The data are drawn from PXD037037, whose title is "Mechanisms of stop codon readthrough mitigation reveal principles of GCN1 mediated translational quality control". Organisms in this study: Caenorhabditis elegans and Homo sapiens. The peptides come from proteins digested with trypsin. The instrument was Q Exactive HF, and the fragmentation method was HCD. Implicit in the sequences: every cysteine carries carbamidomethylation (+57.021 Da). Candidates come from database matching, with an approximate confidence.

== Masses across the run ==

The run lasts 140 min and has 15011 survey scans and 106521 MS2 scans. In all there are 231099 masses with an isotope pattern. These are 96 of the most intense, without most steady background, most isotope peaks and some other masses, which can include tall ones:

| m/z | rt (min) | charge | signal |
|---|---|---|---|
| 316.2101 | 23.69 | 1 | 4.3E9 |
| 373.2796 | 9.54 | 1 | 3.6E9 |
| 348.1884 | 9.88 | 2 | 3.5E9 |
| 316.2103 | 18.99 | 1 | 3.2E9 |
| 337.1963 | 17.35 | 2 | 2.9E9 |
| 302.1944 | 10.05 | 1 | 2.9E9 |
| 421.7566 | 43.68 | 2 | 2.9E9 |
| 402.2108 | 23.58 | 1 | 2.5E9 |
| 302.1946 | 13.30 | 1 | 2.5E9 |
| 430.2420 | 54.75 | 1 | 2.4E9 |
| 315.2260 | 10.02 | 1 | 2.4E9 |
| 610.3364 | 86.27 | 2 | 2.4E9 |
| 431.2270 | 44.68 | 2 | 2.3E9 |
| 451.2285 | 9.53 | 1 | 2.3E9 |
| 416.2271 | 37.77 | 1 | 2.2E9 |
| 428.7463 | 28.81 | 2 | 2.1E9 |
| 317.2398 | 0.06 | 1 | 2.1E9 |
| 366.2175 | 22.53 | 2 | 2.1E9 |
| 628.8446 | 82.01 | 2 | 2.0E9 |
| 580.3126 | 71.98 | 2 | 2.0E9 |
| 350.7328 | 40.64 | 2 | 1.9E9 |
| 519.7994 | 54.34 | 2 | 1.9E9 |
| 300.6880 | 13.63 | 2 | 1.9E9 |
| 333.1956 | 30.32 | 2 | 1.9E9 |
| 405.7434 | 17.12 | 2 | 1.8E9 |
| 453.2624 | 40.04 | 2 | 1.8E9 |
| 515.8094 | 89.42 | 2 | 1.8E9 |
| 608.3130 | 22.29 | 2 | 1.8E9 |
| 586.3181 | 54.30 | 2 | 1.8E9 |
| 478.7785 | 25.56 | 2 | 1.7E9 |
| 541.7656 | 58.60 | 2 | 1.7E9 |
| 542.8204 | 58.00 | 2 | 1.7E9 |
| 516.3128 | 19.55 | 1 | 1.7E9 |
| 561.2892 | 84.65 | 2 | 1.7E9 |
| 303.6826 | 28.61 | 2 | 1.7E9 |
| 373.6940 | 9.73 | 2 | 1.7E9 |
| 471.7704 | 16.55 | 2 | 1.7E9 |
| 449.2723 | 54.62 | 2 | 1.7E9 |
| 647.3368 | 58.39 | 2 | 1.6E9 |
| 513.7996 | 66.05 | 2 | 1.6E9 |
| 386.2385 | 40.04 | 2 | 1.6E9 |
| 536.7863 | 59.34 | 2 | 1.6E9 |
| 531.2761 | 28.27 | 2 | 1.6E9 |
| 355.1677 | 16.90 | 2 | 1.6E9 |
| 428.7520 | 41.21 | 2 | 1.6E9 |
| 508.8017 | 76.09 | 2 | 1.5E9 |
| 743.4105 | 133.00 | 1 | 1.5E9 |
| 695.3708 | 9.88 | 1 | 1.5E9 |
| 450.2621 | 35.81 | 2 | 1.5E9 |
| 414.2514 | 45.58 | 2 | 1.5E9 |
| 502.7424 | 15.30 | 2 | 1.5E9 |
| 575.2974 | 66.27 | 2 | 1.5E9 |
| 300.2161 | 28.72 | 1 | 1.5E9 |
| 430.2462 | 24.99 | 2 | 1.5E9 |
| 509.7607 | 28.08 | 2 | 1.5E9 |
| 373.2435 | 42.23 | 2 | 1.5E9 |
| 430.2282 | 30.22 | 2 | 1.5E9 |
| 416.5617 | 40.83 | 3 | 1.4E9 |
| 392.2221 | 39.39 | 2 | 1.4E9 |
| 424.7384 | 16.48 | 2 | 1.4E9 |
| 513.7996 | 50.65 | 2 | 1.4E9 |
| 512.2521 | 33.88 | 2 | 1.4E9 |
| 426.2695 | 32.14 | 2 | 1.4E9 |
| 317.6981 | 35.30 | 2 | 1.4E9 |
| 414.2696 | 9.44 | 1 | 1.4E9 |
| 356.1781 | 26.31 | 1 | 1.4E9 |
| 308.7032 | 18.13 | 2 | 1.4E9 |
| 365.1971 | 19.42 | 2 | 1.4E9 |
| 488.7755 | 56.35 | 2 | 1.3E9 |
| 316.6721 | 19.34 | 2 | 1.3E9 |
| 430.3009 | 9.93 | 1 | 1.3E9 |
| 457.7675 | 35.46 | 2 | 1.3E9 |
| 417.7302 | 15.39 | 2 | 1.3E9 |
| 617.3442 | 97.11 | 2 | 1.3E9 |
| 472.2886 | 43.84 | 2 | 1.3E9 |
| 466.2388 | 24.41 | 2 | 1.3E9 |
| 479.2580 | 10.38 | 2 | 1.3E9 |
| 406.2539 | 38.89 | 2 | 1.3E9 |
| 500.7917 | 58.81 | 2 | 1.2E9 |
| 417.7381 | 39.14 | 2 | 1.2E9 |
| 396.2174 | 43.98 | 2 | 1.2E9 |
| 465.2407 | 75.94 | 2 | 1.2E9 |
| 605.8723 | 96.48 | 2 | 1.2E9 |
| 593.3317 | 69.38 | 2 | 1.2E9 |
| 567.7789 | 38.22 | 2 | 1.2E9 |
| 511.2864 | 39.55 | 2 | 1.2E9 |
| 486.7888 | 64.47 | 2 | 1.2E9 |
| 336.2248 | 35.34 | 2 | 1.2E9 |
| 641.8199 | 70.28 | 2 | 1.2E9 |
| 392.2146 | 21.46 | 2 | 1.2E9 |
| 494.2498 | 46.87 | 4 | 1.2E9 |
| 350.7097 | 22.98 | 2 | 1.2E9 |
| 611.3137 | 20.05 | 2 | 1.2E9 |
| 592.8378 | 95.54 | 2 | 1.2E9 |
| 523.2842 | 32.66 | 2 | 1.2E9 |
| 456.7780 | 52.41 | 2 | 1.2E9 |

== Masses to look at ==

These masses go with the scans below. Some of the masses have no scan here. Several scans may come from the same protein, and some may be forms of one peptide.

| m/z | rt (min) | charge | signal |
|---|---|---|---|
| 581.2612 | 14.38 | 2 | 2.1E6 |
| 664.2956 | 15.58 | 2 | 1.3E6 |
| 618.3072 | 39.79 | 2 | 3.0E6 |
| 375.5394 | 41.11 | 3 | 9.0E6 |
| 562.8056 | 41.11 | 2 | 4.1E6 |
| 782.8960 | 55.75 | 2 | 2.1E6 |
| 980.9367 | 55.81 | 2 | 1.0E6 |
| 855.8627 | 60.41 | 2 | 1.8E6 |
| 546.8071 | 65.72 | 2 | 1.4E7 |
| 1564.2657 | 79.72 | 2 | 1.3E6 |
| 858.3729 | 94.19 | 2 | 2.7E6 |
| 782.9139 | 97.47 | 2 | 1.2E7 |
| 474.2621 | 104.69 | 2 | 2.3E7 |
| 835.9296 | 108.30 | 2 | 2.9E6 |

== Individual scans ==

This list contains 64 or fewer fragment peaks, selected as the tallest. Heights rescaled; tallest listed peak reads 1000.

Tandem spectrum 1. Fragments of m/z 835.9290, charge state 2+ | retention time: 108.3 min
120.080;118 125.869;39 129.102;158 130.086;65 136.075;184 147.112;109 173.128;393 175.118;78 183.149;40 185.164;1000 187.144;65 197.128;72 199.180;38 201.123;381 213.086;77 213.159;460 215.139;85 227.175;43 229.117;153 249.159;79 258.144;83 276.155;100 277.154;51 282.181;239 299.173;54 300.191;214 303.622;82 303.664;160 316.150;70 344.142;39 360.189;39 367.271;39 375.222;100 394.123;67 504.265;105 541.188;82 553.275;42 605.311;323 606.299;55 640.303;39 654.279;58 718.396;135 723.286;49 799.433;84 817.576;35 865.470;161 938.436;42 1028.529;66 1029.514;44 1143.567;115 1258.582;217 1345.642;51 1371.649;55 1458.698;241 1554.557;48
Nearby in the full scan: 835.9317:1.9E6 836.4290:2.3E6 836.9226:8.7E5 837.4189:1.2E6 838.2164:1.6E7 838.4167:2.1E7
Potential peptides:
1. VLSLDDYFITEVEK (prob. 0.99)
Protein: YLP motif-containing protein 1 (YLPM1, P49750, Homo sapiens)
Marked peaks: 147.11 y1; 276.16 y2; 375.22 y3; 504.27 y4; 605.31 y5; 718.40 y6; 865.47 y7; 1028.53 y8; 1258.58 y10; 1458.70 y12; 213.16 b2; 300.19 b3; 129.10 y1-H2O; 130.09 y1-NH3; 258.14 y2-H2O; 282.18 b3-H2O; 185.16 a2; 173.13 internal LS-CO; 187.14 internal IT-CO; 197.13 internal IT-H2O; 201.12 internal LS; 215.14 internal IT; 229.12 internal LD; 316.15 internal SLD; 344.14 internal LDD; 394.12 internal DDY; 541.19 internal DDYF; 120.08 immonium F; 136.08 immonium Y

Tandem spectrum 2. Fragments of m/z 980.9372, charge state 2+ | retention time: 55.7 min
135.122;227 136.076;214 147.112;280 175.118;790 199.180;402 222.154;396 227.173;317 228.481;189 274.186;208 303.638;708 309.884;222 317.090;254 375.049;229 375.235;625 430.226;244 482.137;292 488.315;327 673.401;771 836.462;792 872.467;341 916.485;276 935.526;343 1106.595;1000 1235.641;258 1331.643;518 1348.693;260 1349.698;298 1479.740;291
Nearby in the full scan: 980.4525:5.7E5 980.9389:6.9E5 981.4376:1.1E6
Potential peptides:
1. CSSM(ox)MNQGNVYGQITVR (prob. 0.98)
Protein: Large ribosomal subunit protein mL45 (MRPL45, Q9BRJ2, Homo sapiens)
Marked peaks: 175.12 y1; 274.19 y2; 375.24 y3; 488.32 y4; 673.40 y6; 836.46 y7; 935.53 y8; 1106.60 y10; 1348.69 y12; 1479.74 y13; 482.14 b4; 317.09 b3-H2O; 136.08 immonium Y; 1349.70 y12 13C

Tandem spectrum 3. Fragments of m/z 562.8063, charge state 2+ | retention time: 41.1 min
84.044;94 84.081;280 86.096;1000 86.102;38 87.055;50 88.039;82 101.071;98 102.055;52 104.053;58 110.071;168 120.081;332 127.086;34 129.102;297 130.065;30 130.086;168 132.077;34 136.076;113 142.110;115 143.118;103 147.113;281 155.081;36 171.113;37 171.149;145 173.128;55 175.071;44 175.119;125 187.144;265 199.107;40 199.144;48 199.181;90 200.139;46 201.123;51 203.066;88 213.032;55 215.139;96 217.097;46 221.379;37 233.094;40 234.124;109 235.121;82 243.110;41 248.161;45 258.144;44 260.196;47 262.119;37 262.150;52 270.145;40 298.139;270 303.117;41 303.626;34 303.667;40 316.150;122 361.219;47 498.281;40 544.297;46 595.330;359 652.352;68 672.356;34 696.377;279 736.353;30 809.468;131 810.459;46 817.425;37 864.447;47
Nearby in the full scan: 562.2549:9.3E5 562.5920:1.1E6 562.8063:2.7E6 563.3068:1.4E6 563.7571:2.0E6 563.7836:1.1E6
Potential peptides:
1. DSLITPHVSR (prob. 0.99)
Protein: E3 SUMO-protein ligase RanBP2 (RANBP2, P49792, Homo sapiens) (or a close relative)
Marked peaks: 175.12 y1; 262.15 y2; 361.22 y3; 498.28 y4; 595.33 y5; 696.38 y6; 809.47 y7; 203.07 b2; 316.15 b3; 298.14 b3-H2O; 88.04 a1; 175.07 a2; 171.11 internal TP-CO; 173.13 internal SL-CO; 187.14 internal IT-CO; 199.11 internal TP; 201.12 internal SL; 215.14 internal IT; 235.12 internal PH; 86.10 immonium L/I; 110.07 immonium H

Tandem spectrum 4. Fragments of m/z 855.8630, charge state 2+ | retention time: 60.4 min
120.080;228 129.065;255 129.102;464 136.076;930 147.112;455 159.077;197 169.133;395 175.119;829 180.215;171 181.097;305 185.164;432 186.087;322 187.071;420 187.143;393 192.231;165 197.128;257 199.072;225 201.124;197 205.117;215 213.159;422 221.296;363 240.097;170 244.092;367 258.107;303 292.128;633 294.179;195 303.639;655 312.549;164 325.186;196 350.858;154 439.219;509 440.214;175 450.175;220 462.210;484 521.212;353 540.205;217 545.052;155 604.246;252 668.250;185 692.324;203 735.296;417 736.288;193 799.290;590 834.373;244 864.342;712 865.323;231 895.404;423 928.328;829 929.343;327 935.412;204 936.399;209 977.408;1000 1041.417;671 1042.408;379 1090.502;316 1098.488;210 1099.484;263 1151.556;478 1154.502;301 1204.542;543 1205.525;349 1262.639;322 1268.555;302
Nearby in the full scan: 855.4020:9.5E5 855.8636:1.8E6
Potential peptides:
1. GEAGQNLLEMM(ox)ACDR (prob. 0.95)
2. GEAGQNLLEM(ox)MACDR (prob. 0.05)
Localization is not certain.
Protein: E3 SUMO-protein ligase RanBP2 (RANBP2, P49792, Homo sapiens) (or a close relative)
Marked peaks, assuming the first: 175.12 y1; 450.18 y3; 521.21 y4; 668.25 y5; 799.29 y6; 928.33 y7; 1041.42 y8; 1154.50 y9; 1268.56 y10; 187.07 b2; 258.11 b3; 735.30 y6-CH4SO; 1090.50 y9-CH4SO; 1204.54 y10-CH4SO; 240.10 b3-H2O; 540.21 b6-NH3; 159.08 a2

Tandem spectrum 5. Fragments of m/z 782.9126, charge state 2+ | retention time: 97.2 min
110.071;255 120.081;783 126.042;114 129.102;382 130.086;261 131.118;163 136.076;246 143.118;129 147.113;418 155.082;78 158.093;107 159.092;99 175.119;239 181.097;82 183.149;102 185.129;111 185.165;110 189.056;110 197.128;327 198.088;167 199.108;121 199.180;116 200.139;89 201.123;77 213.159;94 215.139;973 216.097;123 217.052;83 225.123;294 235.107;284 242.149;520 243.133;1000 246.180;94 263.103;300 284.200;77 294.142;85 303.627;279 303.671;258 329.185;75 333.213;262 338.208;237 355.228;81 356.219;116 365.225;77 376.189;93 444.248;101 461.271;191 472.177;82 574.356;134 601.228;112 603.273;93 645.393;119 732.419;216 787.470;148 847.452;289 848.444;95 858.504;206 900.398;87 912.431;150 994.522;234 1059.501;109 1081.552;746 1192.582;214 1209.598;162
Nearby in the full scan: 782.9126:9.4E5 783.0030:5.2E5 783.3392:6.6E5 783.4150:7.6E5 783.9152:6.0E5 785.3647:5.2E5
Potential peptides:
1. ELLQSFDSALQSVK (prob. 0.99)
Protein: E3 SUMO-protein ligase RanBP2 (RANBP2, P49792, Homo sapiens)
Marked peaks: 147.11 y1; 246.18 y2; 333.21 y3; 461.27 y4; 574.36 y5; 645.39 y6; 732.42 y7; 847.45 y8; 994.52 y9; 1081.55 y10; 1209.60 y11; 243.13 b2; 356.22 b3; 129.10 y1-H2O; 130.09 y1-NH3; 444.25 y4-NH3; 1192.58 y11-NH3; 225.12 b2-H2O; 338.21 b3-H2O; 215.14 a2; 185.13 internal AL; 198.09 internal QS-H2O; 216.10 internal QS; 235.11 internal SF; 242.15 internal LQ; 263.10 internal FD; 329.19 internal LQS; 120.08 immonium F

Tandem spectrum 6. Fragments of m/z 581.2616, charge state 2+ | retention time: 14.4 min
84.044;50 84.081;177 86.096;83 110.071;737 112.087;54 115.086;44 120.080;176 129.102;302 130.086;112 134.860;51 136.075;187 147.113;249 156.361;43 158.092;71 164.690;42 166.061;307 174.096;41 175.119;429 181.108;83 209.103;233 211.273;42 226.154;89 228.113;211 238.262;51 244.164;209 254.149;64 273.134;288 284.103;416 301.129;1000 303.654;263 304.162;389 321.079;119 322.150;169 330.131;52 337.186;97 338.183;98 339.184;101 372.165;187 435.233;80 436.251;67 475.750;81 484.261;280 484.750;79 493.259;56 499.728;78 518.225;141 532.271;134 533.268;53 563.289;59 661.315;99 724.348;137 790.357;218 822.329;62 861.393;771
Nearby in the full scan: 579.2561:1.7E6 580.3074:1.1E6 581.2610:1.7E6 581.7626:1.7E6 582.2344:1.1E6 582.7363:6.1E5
Potential peptides:
1. YHAEEVEER (prob. 0.99)
Protein: Zinc finger CCHC domain-containing protein 8 (ZCCHC8, Q6NZY4, Homo sapiens)
Marked peaks: 175.12 y1; 304.16 y2; 532.27 y4; 661.32 y5; 790.36 y6; 861.39 y7; 499.73 y8++; 301.13 b2; 372.17 b3; 158.09 y1-NH3; 273.13 a2; 181.11 internal HA-CO; 209.10 internal HA; 330.13 internal AEE; 84.04 immonium E-H2O; 110.07 immonium H; 112.09 immonium R-NH3; 136.08 immonium Y

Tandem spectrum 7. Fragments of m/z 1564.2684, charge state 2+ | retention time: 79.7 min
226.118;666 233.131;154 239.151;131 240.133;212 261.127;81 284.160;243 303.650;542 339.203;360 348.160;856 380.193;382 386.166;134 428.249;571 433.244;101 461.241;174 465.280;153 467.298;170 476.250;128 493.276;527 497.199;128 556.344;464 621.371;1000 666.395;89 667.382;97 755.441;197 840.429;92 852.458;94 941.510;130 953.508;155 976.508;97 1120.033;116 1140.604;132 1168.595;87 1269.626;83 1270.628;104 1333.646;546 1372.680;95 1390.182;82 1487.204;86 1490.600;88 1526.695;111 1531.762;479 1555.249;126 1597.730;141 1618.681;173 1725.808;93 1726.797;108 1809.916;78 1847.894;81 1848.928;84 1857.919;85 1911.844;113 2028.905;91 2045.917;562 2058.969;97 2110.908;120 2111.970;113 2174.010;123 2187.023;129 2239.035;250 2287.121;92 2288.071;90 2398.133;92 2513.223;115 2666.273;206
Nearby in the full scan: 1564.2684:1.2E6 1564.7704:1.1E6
Potential peptides:
1. TVM(ox)IPGPQLKPEEEYEEAQGEAQKPQLA at M+1 (prob. 0.90)
Protein: Large ribosomal subunit protein mL45 (MRPL45, Q9BRJ2, Homo sapiens)
Marked peaks: 428.25 y4; 556.34 y5; 755.44 y7; 941.51 y9; 1140.60 y11; 1269.63 y12; 2045.92 y18; 2174.01 y19; 2287.12 y20; 2666.27 y24; 1333.65 y24++; 1390.18 y25++; 348.16 b3; 461.24 b4; 840.43 b8; 953.51 b9; 1857.92 b16; 667.38 y6-NH3; 2028.91 y18-NH3; 2398.13 y21-NH3; 284.16 b3-CH4SO; 433.24 a4; 1531.76 precursor-CH4SO++; 1555.25 precursor-NH3++; 339.20 internal PQL; 380.19 internal PGPQ; 386.17 internal EAQG; 467.30 internal PQLK; 493.28 internal PGPQL; 621.37 internal PGPQLK; 1270.63 y12 13C

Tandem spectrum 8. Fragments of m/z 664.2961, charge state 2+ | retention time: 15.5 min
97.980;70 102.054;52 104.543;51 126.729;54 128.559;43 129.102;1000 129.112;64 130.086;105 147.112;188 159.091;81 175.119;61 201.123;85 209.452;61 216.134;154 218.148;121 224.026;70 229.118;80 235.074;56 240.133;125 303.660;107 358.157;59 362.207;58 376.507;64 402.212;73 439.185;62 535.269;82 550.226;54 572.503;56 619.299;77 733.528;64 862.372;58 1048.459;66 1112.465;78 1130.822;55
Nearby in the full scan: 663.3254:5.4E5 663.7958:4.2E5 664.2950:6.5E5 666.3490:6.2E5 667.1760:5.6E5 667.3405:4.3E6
Potential peptides:
1. SKWEM(ox)DTSEAK (prob. 0.85)
Protein: YLP motif-containing protein 1 (YLPM1, P49750, Homo sapiens)
Marked peaks: 147.11 y1; 218.15 y2; 535.27 y5; 1112.47 y9; 216.13 b2; 402.21 b3; 129.10 y1-H2O; 130.09 y1-NH3; 201.12 y2-NH3; 862.37 y8-CH4SO; 1048.46 y9-CH4SO; 102.05 immonium E; 159.09 immonium W

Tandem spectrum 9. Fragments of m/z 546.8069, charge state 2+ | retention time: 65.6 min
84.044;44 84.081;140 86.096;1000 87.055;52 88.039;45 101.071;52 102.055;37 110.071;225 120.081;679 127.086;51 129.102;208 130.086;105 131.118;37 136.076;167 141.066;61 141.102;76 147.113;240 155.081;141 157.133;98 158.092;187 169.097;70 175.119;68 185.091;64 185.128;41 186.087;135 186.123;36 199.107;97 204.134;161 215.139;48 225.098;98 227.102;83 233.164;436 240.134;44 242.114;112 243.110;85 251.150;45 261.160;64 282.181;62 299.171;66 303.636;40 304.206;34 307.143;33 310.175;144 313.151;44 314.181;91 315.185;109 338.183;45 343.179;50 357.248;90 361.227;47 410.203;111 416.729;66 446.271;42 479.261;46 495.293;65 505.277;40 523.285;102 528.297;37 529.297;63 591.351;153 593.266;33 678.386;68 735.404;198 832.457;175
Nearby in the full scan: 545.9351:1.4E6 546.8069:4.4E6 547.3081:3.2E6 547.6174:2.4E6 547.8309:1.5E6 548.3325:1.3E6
Potential peptides:
1. LFPGSPAIYK (prob. 0.99)
Protein: E3 SUMO-protein ligase RanBP2 (RANBP2, P49792, Homo sapiens) (or a close relative)
Marked peaks: 147.11 y1; 310.18 y2; 591.35 y5; 678.39 y6; 735.40 y7; 832.46 y8; 416.73 y8++; 261.16 b2; 129.10 y1-H2O; 130.09 y1-NH3; 233.16 a2; 127.09 internal PG-CO; 141.10 internal PA-CO; 155.08 internal PG; 157.13 internal AI-CO; 169.10 internal PA; 185.09 internal SP; 185.13 internal AI; 242.11 internal PGS; 282.18 internal PAI; 313.15 internal GSPA; 410.20 internal PGSPA; 523.29 internal PGSPAI; 84.08 immonium K-NH3; 86.10 immonium L/I; 120.08 immonium F; 136.08 immonium Y

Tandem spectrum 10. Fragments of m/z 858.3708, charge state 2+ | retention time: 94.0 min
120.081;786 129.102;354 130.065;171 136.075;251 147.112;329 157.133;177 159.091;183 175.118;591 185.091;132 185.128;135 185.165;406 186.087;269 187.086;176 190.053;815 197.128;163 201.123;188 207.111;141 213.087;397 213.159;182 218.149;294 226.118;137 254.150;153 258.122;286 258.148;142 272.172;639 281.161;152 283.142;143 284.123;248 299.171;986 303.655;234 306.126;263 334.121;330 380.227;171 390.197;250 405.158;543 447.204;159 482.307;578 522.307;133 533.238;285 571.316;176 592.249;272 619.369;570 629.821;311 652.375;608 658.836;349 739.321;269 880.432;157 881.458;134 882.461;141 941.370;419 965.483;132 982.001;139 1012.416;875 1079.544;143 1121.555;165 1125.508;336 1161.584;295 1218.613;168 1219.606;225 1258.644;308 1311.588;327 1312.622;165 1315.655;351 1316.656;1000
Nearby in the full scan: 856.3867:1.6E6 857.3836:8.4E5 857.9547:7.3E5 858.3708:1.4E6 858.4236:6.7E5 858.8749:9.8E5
Potential peptides:
1. AWM(ox)WLASDFSDGDAK (prob. 0.99)
Protein: E3 SUMO-protein ligase RanBP2 (RANBP2, P49792, Homo sapiens) (or a close relative)
Marked peaks: 147.11 y1; 218.15 y2; 390.20 y4; 592.25 y6; 739.32 y7; 941.37 y9; 1012.42 y10; 1125.51 y11; 1311.59 y12; 258.12 b2; 405.16 b3; 129.10 y1-H2O; 201.12 y2-NH3; 447.20 internal M(ox)WL; 120.08 immonium F; 159.09 immonium W

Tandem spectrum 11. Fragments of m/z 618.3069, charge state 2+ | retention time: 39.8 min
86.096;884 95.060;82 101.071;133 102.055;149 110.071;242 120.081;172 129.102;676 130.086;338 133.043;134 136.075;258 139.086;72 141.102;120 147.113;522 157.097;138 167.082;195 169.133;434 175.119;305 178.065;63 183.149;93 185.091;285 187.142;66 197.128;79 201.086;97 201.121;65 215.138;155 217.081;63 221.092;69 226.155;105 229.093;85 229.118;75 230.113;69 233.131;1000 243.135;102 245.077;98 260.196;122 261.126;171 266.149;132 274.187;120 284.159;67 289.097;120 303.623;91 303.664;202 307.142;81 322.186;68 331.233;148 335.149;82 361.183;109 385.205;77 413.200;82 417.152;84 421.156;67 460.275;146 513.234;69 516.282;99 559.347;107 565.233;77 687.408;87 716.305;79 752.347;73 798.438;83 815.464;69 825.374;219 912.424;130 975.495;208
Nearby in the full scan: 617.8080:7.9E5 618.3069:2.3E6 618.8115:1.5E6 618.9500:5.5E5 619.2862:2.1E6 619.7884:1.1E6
Potential peptides:
1. M(ox)ICQQVEAIK (prob. 0.99)
Protein: E3 SUMO-protein ligase RanBP2 (RANBP2, P49792, Homo sapiens) (or a close relative)
Marked peaks: 147.11 y1; 260.20 y2; 331.23 y3; 460.28 y4; 559.35 y5; 687.41 y6; 815.46 y7; 975.50 y8; 261.13 b2; 421.16 b3; 129.10 y1-H2O; 130.09 y1-NH3; 798.44 y7-NH3; 197.13 b2-CH4SO; 912.42 b8-CH4SO; 233.13 a2; 417.15 internal CQQ; 86.10 immonium L/I; 101.07 immonium Q; 102.06 immonium E; 133.04 immonium C(cam)

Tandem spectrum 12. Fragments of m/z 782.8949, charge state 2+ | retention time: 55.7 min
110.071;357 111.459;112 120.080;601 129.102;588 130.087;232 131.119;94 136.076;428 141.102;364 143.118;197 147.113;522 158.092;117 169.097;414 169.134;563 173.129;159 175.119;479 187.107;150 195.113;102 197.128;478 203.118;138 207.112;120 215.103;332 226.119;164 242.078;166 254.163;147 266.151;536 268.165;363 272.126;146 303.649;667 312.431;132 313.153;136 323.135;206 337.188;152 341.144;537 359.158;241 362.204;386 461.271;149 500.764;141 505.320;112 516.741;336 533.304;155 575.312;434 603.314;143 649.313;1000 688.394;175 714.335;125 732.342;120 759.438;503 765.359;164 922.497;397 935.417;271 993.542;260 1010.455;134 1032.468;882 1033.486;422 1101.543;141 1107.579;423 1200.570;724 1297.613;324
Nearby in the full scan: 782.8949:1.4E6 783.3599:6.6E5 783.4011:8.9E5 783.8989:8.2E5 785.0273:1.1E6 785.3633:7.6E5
Potential peptides:
1. VDGSVNAYAINVSQK (prob. 0.90)
Protein: U4/U6.U5 small nuclear ribonucleoprotein 27 kDa protein (SNRNP27, Q8WVK2, Homo sapiens)
Marked peaks: 147.11 y1; 362.20 y3; 461.27 y4; 575.31 y5; 688.39 y6; 759.44 y7; 922.50 y8; 993.54 y9; 1107.58 y10; 215.10 b2; 272.13 b3; 359.16 b4; 129.10 y1-H2O; 130.09 y1-NH3; 341.14 b4-H2O; 187.11 a2; 136.08 immonium Y

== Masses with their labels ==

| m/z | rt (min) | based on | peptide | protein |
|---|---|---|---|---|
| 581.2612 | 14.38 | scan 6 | YHAEEVEER | ZCCHC8 |
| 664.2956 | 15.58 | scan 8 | SKWEM(ox)DTSEAK | YLPM1 |
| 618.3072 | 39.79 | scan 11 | M(ox)ICQQVEAIK | RANBP2 (or a close relative) |
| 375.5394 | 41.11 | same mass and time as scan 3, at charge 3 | DSLITPHVSR | RANBP2 (or a close relative) |
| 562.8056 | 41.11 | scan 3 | DSLITPHVSR | RANBP2 (or a close relative) |
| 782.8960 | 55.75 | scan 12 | VDGSVNAYAINVSQK | SNRNP27 |
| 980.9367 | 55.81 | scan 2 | CSSM(ox)MNQGNVYGQITVR | MRPL45 |
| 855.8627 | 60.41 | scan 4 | GEAGQNLLEMM(ox)ACDR (site uncertain) | RANBP2 (or a close relative) |
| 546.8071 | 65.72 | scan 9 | LFPGSPAIYK | RANBP2 (or a close relative) |
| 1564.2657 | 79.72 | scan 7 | TVM(ox)IPGPQLKPEEEYEEAQGEAQKPQLA at M+1 | MRPL45 |
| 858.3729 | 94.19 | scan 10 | AWM(ox)WLASDFSDGDAK | RANBP2 (or a close relative) |
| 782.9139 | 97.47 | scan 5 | ELLQSFDSALQSVK | RANBP2 |
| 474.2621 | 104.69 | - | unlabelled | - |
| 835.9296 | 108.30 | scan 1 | VLSLDDYFITEVEK | YLPM1 |

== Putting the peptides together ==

- Scans 1 and 8: 2 peptides of YLP motif-containing protein 1 (YLPM1, P49750, Homo sapiens). These scans cover residues 1868-1881 and 2043-2053 of its 2146 residues.
- Scans 2 and 7: 2 peptides of Large ribosomal subunit protein mL45 (MRPL45, Q9BRJ2, Homo sapiens). These scans cover residues 199-215 and 279-306 of its 306 residues.
- Scans 3, 4, 5, 9, 10 and 11: 6 peptides of E3 SUMO-protein ligase RanBP2 (RANBP2, P49792, Homo sapiens). These scans cover residues 124-133, 257-270, 336-350, 813-822, 2104-2118 and 2446-2455 of its 3224 residues. 5 of the peptides could also come from a close relative.